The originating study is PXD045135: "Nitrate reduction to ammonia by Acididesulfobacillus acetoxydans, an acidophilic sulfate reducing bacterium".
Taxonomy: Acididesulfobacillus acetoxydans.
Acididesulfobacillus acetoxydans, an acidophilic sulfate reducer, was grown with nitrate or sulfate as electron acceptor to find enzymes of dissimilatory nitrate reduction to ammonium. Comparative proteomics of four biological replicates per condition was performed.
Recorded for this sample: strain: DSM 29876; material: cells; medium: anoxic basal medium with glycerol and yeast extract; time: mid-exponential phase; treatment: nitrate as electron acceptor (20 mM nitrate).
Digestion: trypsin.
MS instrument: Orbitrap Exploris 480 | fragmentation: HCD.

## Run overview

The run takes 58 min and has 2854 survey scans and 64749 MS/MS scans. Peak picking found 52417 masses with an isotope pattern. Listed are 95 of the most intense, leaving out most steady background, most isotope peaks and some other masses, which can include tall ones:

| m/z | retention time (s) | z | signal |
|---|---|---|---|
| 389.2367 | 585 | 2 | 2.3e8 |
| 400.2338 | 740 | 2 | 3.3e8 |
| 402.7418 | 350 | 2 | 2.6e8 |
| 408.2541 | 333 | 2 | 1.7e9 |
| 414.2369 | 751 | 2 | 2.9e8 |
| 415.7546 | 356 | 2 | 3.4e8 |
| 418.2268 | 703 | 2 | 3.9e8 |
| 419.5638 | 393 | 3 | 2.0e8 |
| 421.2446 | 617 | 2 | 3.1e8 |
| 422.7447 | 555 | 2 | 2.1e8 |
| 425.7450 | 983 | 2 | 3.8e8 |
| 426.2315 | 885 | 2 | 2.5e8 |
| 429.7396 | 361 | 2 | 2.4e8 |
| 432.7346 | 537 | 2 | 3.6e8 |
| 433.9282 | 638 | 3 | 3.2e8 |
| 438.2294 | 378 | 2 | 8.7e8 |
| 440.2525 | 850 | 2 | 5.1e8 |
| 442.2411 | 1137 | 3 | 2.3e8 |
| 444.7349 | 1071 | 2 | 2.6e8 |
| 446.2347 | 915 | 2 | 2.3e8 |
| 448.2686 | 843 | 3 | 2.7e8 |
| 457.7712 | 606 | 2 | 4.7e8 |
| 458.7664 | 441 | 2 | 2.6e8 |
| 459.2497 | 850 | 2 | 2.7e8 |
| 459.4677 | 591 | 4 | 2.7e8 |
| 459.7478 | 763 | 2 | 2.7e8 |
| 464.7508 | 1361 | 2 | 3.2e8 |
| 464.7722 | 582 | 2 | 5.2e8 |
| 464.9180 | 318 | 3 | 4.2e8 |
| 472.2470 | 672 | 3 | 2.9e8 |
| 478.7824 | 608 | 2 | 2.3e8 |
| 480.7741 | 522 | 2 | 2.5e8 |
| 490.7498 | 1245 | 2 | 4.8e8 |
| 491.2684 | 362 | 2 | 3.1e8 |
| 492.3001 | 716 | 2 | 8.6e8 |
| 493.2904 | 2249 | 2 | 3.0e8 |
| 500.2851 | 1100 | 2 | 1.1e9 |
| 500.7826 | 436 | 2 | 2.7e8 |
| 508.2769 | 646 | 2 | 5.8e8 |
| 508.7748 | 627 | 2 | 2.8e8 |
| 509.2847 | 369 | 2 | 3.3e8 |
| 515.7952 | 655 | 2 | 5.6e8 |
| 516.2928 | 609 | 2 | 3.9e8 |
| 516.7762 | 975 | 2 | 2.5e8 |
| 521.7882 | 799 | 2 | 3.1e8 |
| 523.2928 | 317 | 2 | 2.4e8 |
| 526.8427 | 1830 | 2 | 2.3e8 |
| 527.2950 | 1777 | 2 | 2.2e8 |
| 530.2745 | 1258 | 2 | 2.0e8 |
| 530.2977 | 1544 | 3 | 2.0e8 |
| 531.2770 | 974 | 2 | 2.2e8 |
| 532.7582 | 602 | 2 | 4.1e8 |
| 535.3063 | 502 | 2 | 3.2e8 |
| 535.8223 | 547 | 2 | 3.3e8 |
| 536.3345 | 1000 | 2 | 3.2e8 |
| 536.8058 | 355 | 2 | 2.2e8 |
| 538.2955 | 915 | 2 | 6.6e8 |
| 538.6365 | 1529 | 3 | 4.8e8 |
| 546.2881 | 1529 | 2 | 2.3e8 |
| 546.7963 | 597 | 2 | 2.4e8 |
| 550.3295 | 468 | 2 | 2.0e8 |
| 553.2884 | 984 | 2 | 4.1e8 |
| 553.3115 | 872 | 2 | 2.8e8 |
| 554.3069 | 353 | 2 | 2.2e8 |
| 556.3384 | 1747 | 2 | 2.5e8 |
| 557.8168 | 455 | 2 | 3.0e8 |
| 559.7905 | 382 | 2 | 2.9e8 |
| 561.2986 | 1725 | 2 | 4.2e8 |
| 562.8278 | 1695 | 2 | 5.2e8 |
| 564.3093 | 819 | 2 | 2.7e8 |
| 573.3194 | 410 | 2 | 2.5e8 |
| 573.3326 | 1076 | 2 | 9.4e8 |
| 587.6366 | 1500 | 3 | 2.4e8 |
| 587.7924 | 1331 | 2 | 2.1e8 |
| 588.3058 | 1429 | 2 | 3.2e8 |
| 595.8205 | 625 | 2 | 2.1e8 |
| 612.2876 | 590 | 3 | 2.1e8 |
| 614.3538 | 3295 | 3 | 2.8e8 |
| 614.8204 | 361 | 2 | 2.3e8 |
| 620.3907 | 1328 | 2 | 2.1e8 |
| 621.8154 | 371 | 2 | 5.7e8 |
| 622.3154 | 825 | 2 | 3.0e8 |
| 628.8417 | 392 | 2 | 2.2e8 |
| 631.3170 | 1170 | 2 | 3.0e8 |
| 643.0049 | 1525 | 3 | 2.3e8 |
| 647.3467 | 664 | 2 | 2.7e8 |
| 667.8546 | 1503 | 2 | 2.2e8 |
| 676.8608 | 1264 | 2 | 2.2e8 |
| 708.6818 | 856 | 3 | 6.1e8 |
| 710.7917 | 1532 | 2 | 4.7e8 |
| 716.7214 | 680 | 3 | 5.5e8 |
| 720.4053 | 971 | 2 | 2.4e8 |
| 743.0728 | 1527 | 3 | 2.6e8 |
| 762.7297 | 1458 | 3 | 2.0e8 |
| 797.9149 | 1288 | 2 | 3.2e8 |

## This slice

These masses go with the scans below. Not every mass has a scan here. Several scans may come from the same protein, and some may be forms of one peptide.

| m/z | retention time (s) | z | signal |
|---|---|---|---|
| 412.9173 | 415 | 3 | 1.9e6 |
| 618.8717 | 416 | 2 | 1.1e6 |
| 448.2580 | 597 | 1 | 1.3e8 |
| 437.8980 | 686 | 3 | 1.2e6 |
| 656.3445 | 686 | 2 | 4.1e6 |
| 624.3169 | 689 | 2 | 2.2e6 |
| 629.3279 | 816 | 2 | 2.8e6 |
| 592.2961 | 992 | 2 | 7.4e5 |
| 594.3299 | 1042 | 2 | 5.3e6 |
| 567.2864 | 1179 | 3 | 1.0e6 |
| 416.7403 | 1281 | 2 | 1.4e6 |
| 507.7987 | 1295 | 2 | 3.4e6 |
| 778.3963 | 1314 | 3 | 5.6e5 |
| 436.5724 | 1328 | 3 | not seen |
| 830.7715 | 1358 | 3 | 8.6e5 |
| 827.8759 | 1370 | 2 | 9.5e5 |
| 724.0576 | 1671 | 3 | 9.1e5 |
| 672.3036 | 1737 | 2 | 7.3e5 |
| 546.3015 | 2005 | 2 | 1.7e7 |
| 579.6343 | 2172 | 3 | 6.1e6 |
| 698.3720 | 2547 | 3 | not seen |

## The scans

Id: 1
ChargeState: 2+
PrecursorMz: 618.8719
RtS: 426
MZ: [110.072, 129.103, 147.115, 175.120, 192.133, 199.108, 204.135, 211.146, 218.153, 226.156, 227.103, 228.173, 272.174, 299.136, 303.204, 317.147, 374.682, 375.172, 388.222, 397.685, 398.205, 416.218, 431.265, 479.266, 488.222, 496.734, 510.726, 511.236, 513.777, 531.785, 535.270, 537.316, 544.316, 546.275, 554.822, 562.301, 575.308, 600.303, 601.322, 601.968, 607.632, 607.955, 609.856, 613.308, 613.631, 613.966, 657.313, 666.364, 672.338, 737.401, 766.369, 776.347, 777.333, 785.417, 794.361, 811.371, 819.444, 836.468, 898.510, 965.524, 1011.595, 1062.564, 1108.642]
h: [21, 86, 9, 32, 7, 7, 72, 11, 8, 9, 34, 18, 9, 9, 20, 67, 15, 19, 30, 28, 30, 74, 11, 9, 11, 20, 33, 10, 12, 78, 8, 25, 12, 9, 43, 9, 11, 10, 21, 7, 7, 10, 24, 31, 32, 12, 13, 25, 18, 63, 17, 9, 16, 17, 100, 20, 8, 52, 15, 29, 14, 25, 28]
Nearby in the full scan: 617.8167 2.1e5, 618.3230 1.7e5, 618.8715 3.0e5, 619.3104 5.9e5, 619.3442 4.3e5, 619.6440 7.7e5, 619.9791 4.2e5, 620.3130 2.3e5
Candidates:
1. KPLILHESTAK	secure, 99%
Protein: PD-(D/E)XK nuclease family transposase (DEACI_2070, A0A8S0W5I3)
Peak identities: 110.072 is immonium H, 129.103 is y1-H2O, 147.115 is y1, 218.153 is y2, 226.156 is b2, 388.222 is y4-H2O, 535.270 is y5, 537.316 is b10-NH3++, 554.822 is y10++, 609.856 is p-H2O++, 672.338 is y6, 785.417 is y7, 898.510 is y8, 1011.595 is y9, 1108.642 is y10
Probably mixed in: QADREGHPEVAEAYKR, 3+, precursor 619.31. Ions: 175.120 is y1, 666.364 is y5, 737.401 is y6, 794.361 is b7, 836.468 is y7, 1062.564 is y9

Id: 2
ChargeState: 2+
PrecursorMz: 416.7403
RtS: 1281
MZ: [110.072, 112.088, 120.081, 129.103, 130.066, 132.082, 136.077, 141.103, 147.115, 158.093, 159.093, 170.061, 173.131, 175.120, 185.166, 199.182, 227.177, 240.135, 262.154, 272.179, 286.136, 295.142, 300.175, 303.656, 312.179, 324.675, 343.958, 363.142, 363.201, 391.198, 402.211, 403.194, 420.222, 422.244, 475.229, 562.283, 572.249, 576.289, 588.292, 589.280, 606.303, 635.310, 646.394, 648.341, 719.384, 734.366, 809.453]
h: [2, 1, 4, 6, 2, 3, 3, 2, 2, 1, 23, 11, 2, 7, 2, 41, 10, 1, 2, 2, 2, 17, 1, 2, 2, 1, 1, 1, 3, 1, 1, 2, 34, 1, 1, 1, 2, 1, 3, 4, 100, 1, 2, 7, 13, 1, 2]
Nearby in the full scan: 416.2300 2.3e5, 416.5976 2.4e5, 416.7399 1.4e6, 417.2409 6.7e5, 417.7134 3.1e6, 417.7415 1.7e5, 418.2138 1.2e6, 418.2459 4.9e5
Candidates:
1. LLWGTSR	secure, 99%
Protein: PD-(D/E)XK nuclease family transposase (DEACI_2070, A0A8S0W5I3)
Peak identities: 112.088 is immonium R-NH3, 158.093 is y1-NH3, 159.093 is immonium W, 175.120 is y1, 199.182 is a2, 227.177 is b2, 262.154 is y2, 272.179 is int LW-CO, 295.142 is y5-NH3++, 300.175 is int LW, 303.656 is y5++, 363.201 is y3, 402.211 is y4-H2O, 403.194 is y4-NH3, 420.222 is y4, 588.292 is y5-H2O, 589.280 is y5-NH3, 606.303 is y5, 719.384 is y6

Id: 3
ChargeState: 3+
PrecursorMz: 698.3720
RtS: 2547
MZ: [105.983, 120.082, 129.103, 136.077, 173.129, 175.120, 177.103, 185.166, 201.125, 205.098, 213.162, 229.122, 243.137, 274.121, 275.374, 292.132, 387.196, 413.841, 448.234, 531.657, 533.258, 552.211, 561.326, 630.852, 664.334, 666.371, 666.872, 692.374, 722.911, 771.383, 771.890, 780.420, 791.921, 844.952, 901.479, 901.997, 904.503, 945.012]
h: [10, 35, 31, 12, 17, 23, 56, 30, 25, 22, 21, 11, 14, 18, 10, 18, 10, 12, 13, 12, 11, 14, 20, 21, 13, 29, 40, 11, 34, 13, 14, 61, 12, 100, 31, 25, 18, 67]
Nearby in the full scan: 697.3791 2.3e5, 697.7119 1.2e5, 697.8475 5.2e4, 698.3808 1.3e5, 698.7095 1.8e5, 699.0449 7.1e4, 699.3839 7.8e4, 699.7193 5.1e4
Candidates:
1. GFSLEDIAEITGLSRETVR	probable, 90%
Protein: PD-(D/E)XK nuclease family transposase (DEACI_2070, A0A8S0W5I3)
Peak identities: 120.082 is immonium F, 173.129 is int SL-CO, 175.120 is y1, 177.103 is a2, 201.125 is int SL, 205.098 is b2, 243.137 is int LE, 274.121 is b3-H2O, 292.132 is b3, 387.196 is b4-H2O, 630.852 is y11++, 666.371 is y12++, 666.872 is y12++ iso1, 692.374 is p-H2O+++, 722.911 is y13++, 780.420 is y14++, 844.952 is y15++, 901.479 is y16++, 945.012 is y17++

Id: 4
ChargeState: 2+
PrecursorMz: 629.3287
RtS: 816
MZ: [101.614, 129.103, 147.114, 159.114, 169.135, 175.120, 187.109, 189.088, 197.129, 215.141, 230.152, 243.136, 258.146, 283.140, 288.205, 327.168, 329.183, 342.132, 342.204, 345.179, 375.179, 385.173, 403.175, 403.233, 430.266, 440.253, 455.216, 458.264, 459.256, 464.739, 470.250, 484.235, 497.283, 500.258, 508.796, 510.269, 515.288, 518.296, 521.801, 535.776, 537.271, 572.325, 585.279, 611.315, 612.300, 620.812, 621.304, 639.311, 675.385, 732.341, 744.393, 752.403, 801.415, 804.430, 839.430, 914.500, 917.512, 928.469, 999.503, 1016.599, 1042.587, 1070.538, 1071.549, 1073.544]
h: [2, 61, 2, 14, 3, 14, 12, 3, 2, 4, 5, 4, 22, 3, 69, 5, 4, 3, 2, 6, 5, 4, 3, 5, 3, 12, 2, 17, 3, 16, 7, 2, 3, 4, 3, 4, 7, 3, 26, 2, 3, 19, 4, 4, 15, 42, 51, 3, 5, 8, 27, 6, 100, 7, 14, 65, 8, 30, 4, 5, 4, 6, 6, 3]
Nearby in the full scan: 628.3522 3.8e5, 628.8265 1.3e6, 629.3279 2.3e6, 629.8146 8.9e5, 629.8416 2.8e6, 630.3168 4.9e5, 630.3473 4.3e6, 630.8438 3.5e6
Candidates:
1. SVAAPVFDHTGR with an M+1 precursor	secure, 99%
Protein: Glycerol operon regulatory protein (DEACI_1404, A0A8S0XBC8)
Peak identities: 159.114 is a2, 175.120 is y1, 187.109 is b2, 230.152 is a3, 258.146 is b3, 329.183 is b4, 464.739 is y8++, 470.250 is y4, 500.258 is y9++, 535.776 is y10++, 585.279 is y5, 732.341 is y6, 928.469 is y8, 999.503 is y9, 1070.538 is y10, 1071.549 is y10 iso1

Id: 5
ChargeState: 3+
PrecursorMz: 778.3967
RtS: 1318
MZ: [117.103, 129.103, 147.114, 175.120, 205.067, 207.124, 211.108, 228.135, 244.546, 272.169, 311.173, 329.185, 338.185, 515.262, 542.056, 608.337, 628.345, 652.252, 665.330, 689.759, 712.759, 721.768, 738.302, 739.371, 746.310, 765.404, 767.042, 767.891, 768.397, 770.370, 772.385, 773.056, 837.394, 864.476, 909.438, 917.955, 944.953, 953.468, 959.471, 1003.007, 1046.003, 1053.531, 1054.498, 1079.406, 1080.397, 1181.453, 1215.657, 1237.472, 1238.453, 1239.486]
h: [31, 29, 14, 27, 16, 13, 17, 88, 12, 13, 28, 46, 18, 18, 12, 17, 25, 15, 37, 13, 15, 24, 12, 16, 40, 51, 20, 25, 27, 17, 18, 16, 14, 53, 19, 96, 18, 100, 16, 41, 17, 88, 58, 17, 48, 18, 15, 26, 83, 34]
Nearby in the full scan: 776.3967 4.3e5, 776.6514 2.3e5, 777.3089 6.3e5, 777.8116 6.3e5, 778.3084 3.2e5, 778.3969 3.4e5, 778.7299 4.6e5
Candidates:
1. VQTVAGNEGFDTHIVHLENPR	secure, 99%
Protein: NAD dependent epimerase/dehydratase family (DEACI_1122, A0A8S0W7B4)
Peak identities: 175.120 is y1, 211.108 is b2-NH3, 228.135 is b2, 272.169 is y2, 311.173 is b3-H2O, 329.185 is b3, 515.262 is y4, 608.337 is y10++, 628.345 is y5, 739.371 is y12++, 765.404 is y6, 767.891 is y13++, 768.397 is y13++ iso1, 772.385 is p-H2O+++, 864.476 is y7, 909.438 is y16-NH3++, 917.955 is y16++, 944.953 is y17-NH3++, 953.468 is y17++, 1003.007 is y18++, 1053.531 is y19++, 1215.657 is y10

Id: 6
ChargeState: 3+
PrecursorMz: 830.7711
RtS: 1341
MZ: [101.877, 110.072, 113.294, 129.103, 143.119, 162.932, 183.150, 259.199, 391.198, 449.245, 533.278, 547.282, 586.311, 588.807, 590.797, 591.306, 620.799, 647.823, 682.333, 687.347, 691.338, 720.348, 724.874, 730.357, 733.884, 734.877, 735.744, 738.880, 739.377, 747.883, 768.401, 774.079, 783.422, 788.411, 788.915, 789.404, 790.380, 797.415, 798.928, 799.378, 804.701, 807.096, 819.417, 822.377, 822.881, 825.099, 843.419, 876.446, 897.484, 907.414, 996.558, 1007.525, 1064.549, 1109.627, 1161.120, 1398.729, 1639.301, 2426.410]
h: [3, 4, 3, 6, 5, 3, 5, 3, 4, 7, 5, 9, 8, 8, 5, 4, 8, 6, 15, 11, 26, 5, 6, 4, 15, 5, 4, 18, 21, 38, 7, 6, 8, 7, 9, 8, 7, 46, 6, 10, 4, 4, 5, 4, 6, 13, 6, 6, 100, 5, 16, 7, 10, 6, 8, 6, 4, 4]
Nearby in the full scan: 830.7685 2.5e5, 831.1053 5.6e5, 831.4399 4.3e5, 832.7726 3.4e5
Candidates:
1. RKWDQELHSNSLVPIASPQER	probable, 90%
Protein: NAD dependent epimerase/dehydratase family (DEACI_1122, A0A8S0W7B4)
Peak identities: 110.072 is immonium H, 449.245 is y8++, 547.282 is b8++, 586.311 is b4, 590.797 is b9++, 647.823 is b10++, 682.333 is b11-H2O++, 687.347 is y6, 691.338 is b11++, 738.880 is b12-H2O++, 739.377 is b12-NH3++, 747.883 is b12++, 788.411 is b13-H2O++, 788.915 is b13-NH3++, 797.415 is b13++, 825.099 is p-NH3+++, 843.419 is b6, 897.484 is y8, 996.558 is y9, 1109.627 is y10

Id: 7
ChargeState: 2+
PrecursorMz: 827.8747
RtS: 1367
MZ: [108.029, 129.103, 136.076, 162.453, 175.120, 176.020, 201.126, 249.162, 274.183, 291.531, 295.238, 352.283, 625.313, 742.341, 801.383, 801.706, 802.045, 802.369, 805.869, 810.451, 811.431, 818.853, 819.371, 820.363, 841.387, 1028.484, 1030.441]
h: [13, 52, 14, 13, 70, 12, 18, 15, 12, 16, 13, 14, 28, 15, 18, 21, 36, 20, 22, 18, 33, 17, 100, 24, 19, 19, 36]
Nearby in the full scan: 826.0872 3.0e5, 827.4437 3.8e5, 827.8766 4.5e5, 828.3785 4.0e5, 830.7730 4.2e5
Candidates:
1. NGGRENWSEWTYR	probable, 90%
Protein: Hsp20/alpha crystallin family (DEACI_1745, A0A8S0X6J1)
Peak identities: 136.076 is immonium Y, 175.120 is y1, 625.313 is y4, 742.341 is y11++, 819.371 is p-NH3++, 841.387 is y6, 1030.441 is b9

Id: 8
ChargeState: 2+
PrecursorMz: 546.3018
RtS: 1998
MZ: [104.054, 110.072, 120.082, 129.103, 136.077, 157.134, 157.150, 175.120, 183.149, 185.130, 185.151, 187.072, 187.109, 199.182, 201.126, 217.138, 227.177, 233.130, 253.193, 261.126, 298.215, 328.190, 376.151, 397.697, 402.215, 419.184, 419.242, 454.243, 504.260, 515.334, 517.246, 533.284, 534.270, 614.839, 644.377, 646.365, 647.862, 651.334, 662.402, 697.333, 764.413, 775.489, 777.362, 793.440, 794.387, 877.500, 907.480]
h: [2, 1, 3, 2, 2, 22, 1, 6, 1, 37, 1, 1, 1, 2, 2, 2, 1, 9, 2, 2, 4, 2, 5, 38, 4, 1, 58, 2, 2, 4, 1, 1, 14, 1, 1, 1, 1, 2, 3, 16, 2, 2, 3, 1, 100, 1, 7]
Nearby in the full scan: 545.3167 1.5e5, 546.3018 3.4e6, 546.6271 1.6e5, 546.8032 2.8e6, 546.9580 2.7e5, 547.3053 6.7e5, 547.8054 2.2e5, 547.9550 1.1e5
Candidates:
1. ALIPYDPFR	secure, 99%
Protein: Hsp20/alpha crystallin family (DEACI_1745, A0A8S0X6J1)
Peak identities: 120.082 is immonium F, 136.077 is immonium Y, 157.134 is a2, 175.120 is y1, 185.130 is b2, 199.182 is int LI-CO, 227.177 is int LI, 233.130 is int PY-CO, 261.126 is int PY, 298.215 is b3, 376.151 is int PYD, 397.697 is y6++, 402.215 is y3-NH3, 419.242 is y3, 454.243 is y7++, 517.246 is y4-NH3, 534.270 is y4, 697.333 is y5, 777.362 is y6-NH3, 794.387 is y6, 907.480 is y7
Probably mixed in: DVILFPTMR, 2+, precursor 546.30. Ions: 328.190 is b3, 504.260 is y4, 651.334 is y5, 764.413 is y6, 877.500 is y7

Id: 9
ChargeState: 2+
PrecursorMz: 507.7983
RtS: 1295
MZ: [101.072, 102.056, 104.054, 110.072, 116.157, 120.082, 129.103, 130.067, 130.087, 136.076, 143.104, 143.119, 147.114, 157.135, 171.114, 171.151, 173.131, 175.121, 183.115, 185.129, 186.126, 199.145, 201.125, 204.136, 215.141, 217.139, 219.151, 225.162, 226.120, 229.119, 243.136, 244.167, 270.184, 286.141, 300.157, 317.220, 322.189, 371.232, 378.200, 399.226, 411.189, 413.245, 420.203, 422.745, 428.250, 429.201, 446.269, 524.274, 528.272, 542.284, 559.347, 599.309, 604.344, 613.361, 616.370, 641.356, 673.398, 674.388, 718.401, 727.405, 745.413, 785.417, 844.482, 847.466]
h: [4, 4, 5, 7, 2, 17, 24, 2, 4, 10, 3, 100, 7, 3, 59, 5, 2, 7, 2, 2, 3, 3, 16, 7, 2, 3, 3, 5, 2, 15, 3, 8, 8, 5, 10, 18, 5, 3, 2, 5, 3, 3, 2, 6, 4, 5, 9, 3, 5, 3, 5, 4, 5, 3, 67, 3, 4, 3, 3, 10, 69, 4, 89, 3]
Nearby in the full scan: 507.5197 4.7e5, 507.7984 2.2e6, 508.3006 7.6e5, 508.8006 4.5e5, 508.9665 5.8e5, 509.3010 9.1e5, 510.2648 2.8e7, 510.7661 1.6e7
Candidates:
1. AVVEGLELGK	secure, 99%
Protein: PD-(D/E)XK nuclease family transposase (DEACI_2070, A0A8S0W5I3)
Peak identities: 102.056 is immonium E, 129.103 is y1-H2O, 130.087 is y1-NH3, 143.119 is a2, 147.114 is y1, 171.114 is b2, 171.151 is int VV-CO, 186.126 is y2-H2O, 199.145 is int VV, 201.125 is int VE-CO, 204.136 is y2, 215.141 is int LE-CO, 229.119 is int VE, 243.136 is int LE, 270.184 is b3, 286.141 is int VEG, 300.157 is int EGL, 317.220 is y3, 371.232 is a4, 399.226 is b4, 413.245 is int GLEL, 422.745 is y8++, 428.250 is y4-H2O, 429.201 is int EGLE, 446.269 is y4, 559.347 is y5, 616.370 is y6, 727.405 is y7-H2O, 745.413 is y7, 844.482 is y8

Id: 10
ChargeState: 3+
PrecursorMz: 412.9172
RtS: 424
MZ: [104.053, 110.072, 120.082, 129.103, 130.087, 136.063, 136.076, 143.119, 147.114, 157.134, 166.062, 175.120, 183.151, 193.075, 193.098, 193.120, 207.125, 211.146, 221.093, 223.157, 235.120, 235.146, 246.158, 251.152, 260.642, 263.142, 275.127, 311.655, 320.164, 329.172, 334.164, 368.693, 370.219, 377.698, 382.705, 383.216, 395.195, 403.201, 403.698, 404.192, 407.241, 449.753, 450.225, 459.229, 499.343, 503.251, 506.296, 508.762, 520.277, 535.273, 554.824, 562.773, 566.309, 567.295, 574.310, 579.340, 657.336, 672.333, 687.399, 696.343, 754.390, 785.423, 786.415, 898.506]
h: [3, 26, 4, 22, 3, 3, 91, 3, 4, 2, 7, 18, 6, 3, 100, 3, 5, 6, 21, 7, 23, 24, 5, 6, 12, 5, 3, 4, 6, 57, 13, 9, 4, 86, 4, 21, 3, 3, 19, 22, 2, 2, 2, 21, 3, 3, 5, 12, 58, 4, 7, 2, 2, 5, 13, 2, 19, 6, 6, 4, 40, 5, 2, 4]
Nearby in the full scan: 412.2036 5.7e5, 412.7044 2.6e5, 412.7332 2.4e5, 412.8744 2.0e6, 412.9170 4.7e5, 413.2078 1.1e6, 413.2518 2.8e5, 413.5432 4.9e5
The same neutral mass as scan 1, in a different charge state and at about the same time. The peaks in common include scan 1's y1, y5, y6, y7, y8 and y10++.
Candidates:
1. KPLILHESTAK	probable, 90%
Protein: PD-(D/E)XK nuclease family transposase (DEACI_2070, A0A8S0W5I3)
Peak identities: 110.072 is immonium H, 129.103 is y1-H2O, 130.087 is y1-NH3, 147.114 is y1, 370.219 is y10+++, 407.241 is p-NH3+++, 449.753 is y8++, 506.296 is y9++, 535.273 is y5, 554.824 is y10++, 672.333 is y6, 785.423 is y7, 898.506 is y8
Probably mixed in: GYVYPHHHAR, 3+, precursor 412.87. Ions: 175.120 is y1, 221.093 is b2, 246.158 is y2, 320.164 is b3, 383.216 is y3, 520.277 is y4, 657.336 is y5, 754.390 is y6

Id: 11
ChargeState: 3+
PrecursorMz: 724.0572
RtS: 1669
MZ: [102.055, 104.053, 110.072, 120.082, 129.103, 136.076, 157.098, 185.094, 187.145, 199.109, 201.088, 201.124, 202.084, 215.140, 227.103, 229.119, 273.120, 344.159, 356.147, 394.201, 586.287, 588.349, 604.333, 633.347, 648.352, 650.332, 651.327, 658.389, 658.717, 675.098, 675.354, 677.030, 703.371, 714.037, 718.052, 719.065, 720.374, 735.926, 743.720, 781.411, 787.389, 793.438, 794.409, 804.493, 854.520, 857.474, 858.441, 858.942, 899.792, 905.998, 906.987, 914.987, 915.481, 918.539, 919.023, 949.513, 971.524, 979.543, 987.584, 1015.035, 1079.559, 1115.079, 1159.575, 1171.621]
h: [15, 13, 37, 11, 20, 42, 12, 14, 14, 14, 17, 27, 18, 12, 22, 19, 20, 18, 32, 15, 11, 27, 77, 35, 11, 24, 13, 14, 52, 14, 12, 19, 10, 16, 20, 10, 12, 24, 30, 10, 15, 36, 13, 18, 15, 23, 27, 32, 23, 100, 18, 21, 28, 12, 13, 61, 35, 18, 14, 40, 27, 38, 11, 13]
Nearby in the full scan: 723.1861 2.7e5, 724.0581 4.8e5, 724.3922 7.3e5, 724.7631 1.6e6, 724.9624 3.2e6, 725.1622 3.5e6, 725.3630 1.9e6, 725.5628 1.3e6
Candidates:
1. EVLIQTRPEAFVHFAEQR	probable, 90%
Protein: NAD dependent epimerase/dehydratase family (DEACI_1122, A0A8S0W7B4)
Peak identities: 102.055 is a1, 110.072 is immonium H, 120.082 is immonium F, 201.124 is a2, 229.119 is b2, 394.201 is y6++, 650.332 is y5, 718.052 is p-H2O+++, 787.389 is y6, 794.409 is y13++, 858.441 is y14++, 858.942 is y14++ iso1, 914.987 is y15++, 915.481 is y15++ iso1, 971.524 is y16++
Probably mixed in: NSAALESYSPEELAEMSPQDAERLGIKDGERVK, 5+, precursor 724.76. Ions: 202.084 is b2, 273.120 is b3, 344.159 is b4, 586.287 is b6, 588.349 is y5

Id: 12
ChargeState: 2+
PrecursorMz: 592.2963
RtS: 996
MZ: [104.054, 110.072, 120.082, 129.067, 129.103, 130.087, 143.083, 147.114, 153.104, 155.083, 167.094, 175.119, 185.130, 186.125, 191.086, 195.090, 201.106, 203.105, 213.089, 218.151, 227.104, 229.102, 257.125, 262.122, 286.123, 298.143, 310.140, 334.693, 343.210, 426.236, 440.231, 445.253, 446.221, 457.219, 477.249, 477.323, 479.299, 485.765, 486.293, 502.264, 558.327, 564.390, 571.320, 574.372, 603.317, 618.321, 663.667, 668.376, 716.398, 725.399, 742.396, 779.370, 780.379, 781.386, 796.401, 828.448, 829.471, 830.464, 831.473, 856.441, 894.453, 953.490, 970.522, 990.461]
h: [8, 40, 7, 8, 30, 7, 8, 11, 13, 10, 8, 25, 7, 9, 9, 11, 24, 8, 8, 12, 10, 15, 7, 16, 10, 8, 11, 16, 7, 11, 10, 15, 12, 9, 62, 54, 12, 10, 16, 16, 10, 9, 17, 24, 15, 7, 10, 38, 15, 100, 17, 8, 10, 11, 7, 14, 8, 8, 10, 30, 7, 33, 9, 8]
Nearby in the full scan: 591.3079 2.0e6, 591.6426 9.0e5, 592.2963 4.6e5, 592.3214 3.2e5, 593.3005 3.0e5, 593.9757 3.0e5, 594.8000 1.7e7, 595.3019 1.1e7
Candidates:
1. ETPMGPPLADR	secure, 99%
Protein: Methylene-fatty-acyl-phospholipid synthase/demethylmenaquinone methyltransferase (DEACI_2567, A0A8S0XC23)
Peak identities: 104.054 is immonium M, 175.119 is y1, 203.105 is a2, 213.089 is b2-H2O, 286.123 is int PMG, 310.140 is b3-H2O, 334.693 is y6++, 477.249 is y9++, 571.320 is y5, 668.376 is y6, 725.399 is y7, 856.441 is y8, 894.453 is b9, 953.490 is y9

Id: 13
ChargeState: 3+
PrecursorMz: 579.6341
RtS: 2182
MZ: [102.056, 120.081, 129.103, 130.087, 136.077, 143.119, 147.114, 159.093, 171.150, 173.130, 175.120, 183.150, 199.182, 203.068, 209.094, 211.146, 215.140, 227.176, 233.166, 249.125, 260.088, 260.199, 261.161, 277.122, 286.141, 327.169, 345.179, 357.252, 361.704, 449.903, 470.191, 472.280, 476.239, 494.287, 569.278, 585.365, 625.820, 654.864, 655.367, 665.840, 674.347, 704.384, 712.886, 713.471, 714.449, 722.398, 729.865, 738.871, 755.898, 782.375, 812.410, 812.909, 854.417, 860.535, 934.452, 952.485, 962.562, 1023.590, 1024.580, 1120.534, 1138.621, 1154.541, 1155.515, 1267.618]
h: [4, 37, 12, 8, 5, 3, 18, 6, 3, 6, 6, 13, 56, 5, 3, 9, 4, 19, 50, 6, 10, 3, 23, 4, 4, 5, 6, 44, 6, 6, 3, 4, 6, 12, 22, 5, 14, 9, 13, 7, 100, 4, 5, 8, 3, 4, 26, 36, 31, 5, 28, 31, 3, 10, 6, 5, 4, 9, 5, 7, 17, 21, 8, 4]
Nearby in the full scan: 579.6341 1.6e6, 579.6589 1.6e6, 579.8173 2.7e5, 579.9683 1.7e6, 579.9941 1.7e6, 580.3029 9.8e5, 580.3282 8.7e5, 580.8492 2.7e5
Candidates:
1. LFEPIWNDLDRYR	secure, 99%
Protein: Hsp20/alpha crystallin family (DEACI_1745, A0A8S0X6J1)
Peak identities: 102.056 is immonium E, 120.081 is immonium F, 136.077 is immonium Y, 159.093 is immonium W, 175.120 is y1, 183.150 is int PI-CO, 211.146 is int PI, 233.166 is a2, 249.125 is int FE-CO, 261.161 is b2, 277.122 is int FE, 361.704 is y5++, 449.903 is y10+++, 476.239 is y7++, 494.287 is y3, 569.278 is y8++, 625.820 is y9++, 665.840 is y10-NH3++, 674.347 is y10++, 704.384 is y5-H2O, 722.398 is y5, 729.865 is y11-H2O++, 738.871 is y11++, 812.410 is y12++, 812.909 is y12++ iso1, 934.452 is y7-NH3, 1120.534 is y8-NH3
Probably mixed in: LLSDGLDYFKIDPLK, 3+, precursor 579.66. Ions: 147.114 is y1, 227.176 is b2, 260.199 is y2, 357.252 is y3, 472.280 is y4, 585.365 is y5, 860.535 is y7, 1023.590 is y8, 1138.621 is y9

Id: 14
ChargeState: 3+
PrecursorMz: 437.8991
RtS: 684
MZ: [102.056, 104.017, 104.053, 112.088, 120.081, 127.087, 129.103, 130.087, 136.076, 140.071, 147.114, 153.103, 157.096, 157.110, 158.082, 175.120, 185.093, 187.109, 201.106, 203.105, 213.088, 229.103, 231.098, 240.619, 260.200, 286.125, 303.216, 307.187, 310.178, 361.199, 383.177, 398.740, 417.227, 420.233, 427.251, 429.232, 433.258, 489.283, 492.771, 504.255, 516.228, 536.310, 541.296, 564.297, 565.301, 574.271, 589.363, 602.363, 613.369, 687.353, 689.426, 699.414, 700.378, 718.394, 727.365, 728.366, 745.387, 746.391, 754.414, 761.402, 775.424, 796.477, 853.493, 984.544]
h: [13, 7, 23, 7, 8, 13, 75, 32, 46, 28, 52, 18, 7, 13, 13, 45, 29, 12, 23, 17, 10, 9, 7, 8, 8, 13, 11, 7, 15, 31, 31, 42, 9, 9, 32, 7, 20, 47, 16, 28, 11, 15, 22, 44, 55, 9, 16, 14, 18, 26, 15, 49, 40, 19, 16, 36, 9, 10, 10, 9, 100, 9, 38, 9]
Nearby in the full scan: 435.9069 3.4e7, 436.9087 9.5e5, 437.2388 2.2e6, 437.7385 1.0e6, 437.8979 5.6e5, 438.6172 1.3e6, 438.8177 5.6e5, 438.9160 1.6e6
Against scan 12, this peptide measures about 128.10 Da heavier. Shifted by that mass, divided by the ion's charge: that scan's y1 to 303.216 (y2 here), y5 to 699.414 (y6 here), y6 to 796.477 (y7 here), y6++ to 398.740 (y7++ here), y7 to 853.493 (y8 here).
Candidates:
1. ETPMGPPLADRK	secure, 99%
Protein: Methylene-fatty-acyl-phospholipid synthase/demethylmenaquinone methyltransferase (DEACI_2567, A0A8S0XC23)
Peak identities: 102.056 is a1, 104.053 is immonium M, 112.088 is immonium R-NH3, 129.103 is y1-H2O, 130.087 is y1-NH3, 147.114 is y1, 203.105 is a2, 213.088 is b2-H2O, 231.098 is b2, 286.125 is int PMG, 303.216 is y2, 361.199 is y10+++, 383.177 is int PMGP, 398.740 is y7++, 427.251 is y8++, 489.283 is y4, 492.771 is y9++, 541.296 is y10++, 602.363 is y5, 699.414 is y6, 796.477 is y7, 853.493 is y8, 984.544 is y9

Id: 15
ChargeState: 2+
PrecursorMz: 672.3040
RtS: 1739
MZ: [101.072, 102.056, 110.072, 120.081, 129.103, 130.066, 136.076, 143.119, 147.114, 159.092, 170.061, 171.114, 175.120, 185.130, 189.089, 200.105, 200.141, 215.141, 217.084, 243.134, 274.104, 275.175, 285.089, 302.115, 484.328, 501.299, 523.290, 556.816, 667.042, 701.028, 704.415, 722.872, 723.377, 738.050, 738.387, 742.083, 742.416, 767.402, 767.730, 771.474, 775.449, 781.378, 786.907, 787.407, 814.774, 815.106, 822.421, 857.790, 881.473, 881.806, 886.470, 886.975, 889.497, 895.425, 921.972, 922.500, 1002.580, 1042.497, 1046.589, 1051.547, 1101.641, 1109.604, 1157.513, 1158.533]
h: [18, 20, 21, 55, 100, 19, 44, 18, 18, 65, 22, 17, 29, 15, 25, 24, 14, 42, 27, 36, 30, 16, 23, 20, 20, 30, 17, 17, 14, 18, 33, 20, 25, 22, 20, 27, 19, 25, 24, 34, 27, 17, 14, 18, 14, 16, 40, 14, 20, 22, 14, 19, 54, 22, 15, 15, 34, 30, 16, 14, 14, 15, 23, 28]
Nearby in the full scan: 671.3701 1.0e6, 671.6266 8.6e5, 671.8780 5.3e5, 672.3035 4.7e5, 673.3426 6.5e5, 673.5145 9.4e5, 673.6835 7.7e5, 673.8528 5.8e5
Candidates:
1. WDFNEETFGAK	secure, 99%
Protein: cysteine-S-conjugate beta-lyase (DEACI_1567, A0A8S0WG61)
Peak identities: 102.056 is immonium E, 120.081 is immonium F, 129.103 is y1-H2O, 147.114 is y1, 159.092 is immonium W, 200.141 is y2-H2O, 275.175 is y3, 302.115 is b2, 523.290 is y5, 781.378 is y7, 895.425 is y8, 1042.497 is y9, 1157.513 is y10
Probably mixed in: EIVLNAGYPLVR, 2+, precursor 672.39. Ions: 175.120 is y1, 243.134 is b2, 484.328 is y4, 704.415 is y6, 775.449 is y7, 889.497 is y8, 1002.580 is y9

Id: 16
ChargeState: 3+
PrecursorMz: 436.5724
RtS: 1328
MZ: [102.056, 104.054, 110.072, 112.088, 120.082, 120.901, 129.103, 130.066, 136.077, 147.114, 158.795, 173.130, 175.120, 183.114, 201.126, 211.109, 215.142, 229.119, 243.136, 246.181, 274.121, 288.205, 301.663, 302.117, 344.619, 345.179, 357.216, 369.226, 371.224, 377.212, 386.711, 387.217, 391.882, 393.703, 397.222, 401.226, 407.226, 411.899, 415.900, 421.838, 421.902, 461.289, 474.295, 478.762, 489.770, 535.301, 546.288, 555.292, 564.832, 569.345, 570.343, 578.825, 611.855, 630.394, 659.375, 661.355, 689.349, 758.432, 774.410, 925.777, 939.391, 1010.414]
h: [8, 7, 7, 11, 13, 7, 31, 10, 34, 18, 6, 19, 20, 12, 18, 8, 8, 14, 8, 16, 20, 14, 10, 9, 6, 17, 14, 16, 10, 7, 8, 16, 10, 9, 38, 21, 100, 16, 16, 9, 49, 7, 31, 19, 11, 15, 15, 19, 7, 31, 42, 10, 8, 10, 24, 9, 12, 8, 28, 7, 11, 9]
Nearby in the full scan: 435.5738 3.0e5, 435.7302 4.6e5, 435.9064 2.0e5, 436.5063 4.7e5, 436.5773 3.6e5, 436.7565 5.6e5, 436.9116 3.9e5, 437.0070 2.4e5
Candidates: not identified

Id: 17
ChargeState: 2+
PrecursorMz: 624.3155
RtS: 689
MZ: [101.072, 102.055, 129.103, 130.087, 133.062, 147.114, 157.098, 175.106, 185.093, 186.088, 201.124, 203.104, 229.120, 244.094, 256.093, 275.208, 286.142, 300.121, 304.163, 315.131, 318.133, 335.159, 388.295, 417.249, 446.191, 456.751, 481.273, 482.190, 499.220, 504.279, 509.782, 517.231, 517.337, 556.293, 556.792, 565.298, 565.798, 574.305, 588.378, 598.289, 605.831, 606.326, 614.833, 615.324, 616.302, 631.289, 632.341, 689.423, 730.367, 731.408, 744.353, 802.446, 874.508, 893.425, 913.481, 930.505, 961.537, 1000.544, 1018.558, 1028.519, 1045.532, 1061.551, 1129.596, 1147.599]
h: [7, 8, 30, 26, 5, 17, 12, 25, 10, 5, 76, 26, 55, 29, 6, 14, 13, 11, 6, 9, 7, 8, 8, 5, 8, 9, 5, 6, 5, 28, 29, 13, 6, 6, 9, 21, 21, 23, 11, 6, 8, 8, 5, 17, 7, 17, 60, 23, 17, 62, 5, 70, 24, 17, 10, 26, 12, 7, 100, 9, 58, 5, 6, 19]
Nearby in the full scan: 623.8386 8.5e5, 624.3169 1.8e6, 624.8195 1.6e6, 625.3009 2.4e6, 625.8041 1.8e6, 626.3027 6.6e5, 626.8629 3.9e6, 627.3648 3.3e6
Candidates:
1. TTDQAVQSIER	secure, 99%
Protein: Glycerol operon regulatory protein (DEACI_1404, A0A8S0XBC8)
Peak identities: 101.072 is immonium Q, 102.055 is immonium E, 175.106 is a2, 185.093 is b2-H2O, 203.104 is b2, 300.121 is b3-H2O, 304.163 is y2, 315.131 is int DQA, 318.133 is b3, 417.249 is y3, 446.191 is b4, 456.751 is y8-H2O++, 499.220 is b5-H2O, 504.279 is y4, 517.231 is b5, 598.289 is b6-H2O, 616.302 is b6, 632.341 is y5, 731.408 is y6, 744.353 is b7, 802.446 is y7, 913.481 is y8-NH3, 930.505 is y8, 1028.519 is y9-NH3, 1045.532 is y9

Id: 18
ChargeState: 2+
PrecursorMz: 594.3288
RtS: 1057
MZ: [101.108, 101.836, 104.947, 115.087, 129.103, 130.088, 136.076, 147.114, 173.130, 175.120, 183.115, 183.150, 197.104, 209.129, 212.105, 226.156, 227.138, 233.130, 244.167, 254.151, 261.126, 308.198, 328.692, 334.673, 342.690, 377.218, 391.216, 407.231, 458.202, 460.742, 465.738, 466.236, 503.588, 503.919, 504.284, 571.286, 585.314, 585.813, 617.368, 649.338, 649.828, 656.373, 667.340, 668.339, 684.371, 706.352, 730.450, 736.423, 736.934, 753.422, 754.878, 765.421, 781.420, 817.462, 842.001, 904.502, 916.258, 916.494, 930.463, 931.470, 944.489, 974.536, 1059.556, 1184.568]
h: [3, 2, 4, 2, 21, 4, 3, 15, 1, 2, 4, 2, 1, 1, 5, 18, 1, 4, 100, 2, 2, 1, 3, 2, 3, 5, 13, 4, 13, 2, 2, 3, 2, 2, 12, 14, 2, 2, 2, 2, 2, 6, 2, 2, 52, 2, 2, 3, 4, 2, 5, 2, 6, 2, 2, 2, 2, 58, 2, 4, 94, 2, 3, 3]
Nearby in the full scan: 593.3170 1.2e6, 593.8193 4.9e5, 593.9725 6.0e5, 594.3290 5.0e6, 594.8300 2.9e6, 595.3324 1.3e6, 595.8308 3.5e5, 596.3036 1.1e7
Candidates:
1. GREDILPYPK	secure, 99%
Protein: NAD dependent epimerase/dehydratase family (DEACI_1122, A0A8S0W7B4)
Peak identities: 101.108 is immonium K, 129.103 is y1-H2O, 130.088 is y1-NH3, 136.076 is immonium Y, 147.114 is y1, 197.104 is b2-NH3, 226.156 is y2-H2O, 227.138 is y2-NH3, 233.130 is int PY-CO, 244.167 is y2, 261.126 is int PY, 342.690 is b6++, 391.216 is b7++, 407.231 is y3, 458.202 is b4, 504.284 is y4, 571.286 is b5, 585.813 is p-NH3++, 617.368 is y5, 656.373 is a6, 667.340 is b6-NH3, 684.371 is b6, 730.450 is y6, 781.420 is b7, 916.494 is a8, 944.489 is b8

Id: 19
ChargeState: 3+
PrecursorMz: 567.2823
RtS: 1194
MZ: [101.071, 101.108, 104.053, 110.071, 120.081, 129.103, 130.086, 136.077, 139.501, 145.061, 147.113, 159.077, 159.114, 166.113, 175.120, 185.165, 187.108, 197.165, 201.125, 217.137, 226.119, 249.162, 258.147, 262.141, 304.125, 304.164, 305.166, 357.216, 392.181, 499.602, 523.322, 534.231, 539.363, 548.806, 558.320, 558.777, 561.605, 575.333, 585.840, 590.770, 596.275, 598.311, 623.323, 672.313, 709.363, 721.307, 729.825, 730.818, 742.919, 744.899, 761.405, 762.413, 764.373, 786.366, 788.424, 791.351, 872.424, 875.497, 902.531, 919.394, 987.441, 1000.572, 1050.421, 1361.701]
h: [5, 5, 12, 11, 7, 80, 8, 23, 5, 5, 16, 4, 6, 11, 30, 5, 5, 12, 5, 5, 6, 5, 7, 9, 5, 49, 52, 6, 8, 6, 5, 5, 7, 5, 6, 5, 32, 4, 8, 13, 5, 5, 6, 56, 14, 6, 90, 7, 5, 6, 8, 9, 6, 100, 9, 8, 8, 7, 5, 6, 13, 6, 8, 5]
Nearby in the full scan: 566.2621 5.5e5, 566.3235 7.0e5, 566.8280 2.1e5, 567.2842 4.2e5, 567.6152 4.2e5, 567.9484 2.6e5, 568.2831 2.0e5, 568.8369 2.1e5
Candidates:
1. KLDYLMMSEEERR	secure, 99%
Protein: PD-(D/E)XK nuclease family transposase (DEACI_2070, A0A8S0W5I3)
Peak identities: 101.108 is a1, 104.053 is immonium M, 136.077 is immonium Y, 166.113 is y2++, 175.120 is y1, 357.216 is b3, 392.181 is int LDY, 534.231 is y8++, 561.605 is p-NH3+++, 590.770 is y9++, 672.313 is y10++, 721.307 is y11-NH3++, 729.825 is y11++, 786.366 is y12++, 919.394 is y7-NH3, 1050.421 is y8-NH3

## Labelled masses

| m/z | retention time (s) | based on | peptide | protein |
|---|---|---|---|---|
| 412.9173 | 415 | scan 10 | KPLILHESTAK | PD-(D/E)XK nuclease family transposase (A0A8S0W5I3) |
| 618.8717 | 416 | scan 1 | KPLILHESTAK | PD-(D/E)XK nuclease family transposase (A0A8S0W5I3) |
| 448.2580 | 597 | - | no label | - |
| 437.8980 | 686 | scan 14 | ETPMGPPLADRK | Methylene-fatty-acyl-phospholipid synthase/demethylmenaquinone methyltransferase (A0A8S0XC23) |
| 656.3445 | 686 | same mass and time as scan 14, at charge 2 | ETPMGPPLADRK | Methylene-fatty-acyl-phospholipid synthase/demethylmenaquinone methyltransferase (A0A8S0XC23) |
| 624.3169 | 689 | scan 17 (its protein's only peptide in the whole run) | TTDQAVQSIER | Glycerol operon regulatory protein (A0A8S0XBC8) (rests on one peptide) |
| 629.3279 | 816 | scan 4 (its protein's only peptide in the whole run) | SVAAPVFDHTGR with an M+1 precursor | Glycerol operon regulatory protein (A0A8S0XBC8) (rests on one peptide) |
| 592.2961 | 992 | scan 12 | ETPMGPPLADR | Methylene-fatty-acyl-phospholipid synthase/demethylmenaquinone methyltransferase (A0A8S0XC23) |
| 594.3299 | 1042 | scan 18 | GREDILPYPK | NAD dependent epimerase/dehydratase family (A0A8S0W7B4) |
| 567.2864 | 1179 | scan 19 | KLDYLMMSEEERR | PD-(D/E)XK nuclease family transposase (A0A8S0W5I3) |
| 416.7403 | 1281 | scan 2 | LLWGTSR | PD-(D/E)XK nuclease family transposase (A0A8S0W5I3) |
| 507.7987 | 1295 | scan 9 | AVVEGLELGK | PD-(D/E)XK nuclease family transposase (A0A8S0W5I3) |
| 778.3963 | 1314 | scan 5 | VQTVAGNEGFDTHIVHLENPR | NAD dependent epimerase/dehydratase family (A0A8S0W7B4) |
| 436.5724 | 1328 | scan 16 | no label | - |
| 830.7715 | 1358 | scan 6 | RKWDQELHSNSLVPIASPQER | NAD dependent epimerase/dehydratase family (A0A8S0W7B4) |
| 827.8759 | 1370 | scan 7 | NGGRENWSEWTYR | Hsp20/alpha crystallin family (A0A8S0X6J1) |
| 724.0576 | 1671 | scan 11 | EVLIQTRPEAFVHFAEQR | NAD dependent epimerase/dehydratase family (A0A8S0W7B4) |
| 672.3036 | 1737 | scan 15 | WDFNEETFGAK | cysteine-S-conjugate beta-lyase (A0A8S0WG61) |
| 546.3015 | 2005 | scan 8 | ALIPYDPFR | Hsp20/alpha crystallin family (A0A8S0X6J1) |
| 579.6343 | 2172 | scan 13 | LFEPIWNDLDRYR | Hsp20/alpha crystallin family (A0A8S0X6J1) |
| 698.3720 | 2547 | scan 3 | GFSLEDIAEITGLSRETVR | PD-(D/E)XK nuclease family transposase (A0A8S0W5I3) |

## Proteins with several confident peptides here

- Scans 1, 2, 3, 9, 10 and 19: 5 peptides of PD-(D/E)XK nuclease family transposase (DEACI_2070, A0A8S0W5I3). These scans cover residues 88-104, 147-157, 216-228 and 271-289 of its 295 residues.
- Scans 4 and 17: 2 peptides of Glycerol operon regulatory protein (DEACI_1404, A0A8S0XBC8). These scans cover residues 5-15 and 204-215 of its 262 residues.
- Scans 5, 6, 11 and 18: 4 peptides of NAD dependent epimerase/dehydratase family (DEACI_1122, A0A8S0W7B4). These scans cover residues 36-56, 83-100, 166-175 and 306-326 of its 382 residues.
- Scans 7, 8 and 13: 3 peptides of Hsp20/alpha crystallin family (DEACI_1745, A0A8S0X6J1). These scans cover residues 2-36 of its 142 residues.
- Scans 12 and 14: 2 peptides of Methylene-fatty-acyl-phospholipid synthase/demethylmenaquinone methyltransferase (DEACI_2567, A0A8S0XC23). These scans cover residues 155-166 of its 204 residues.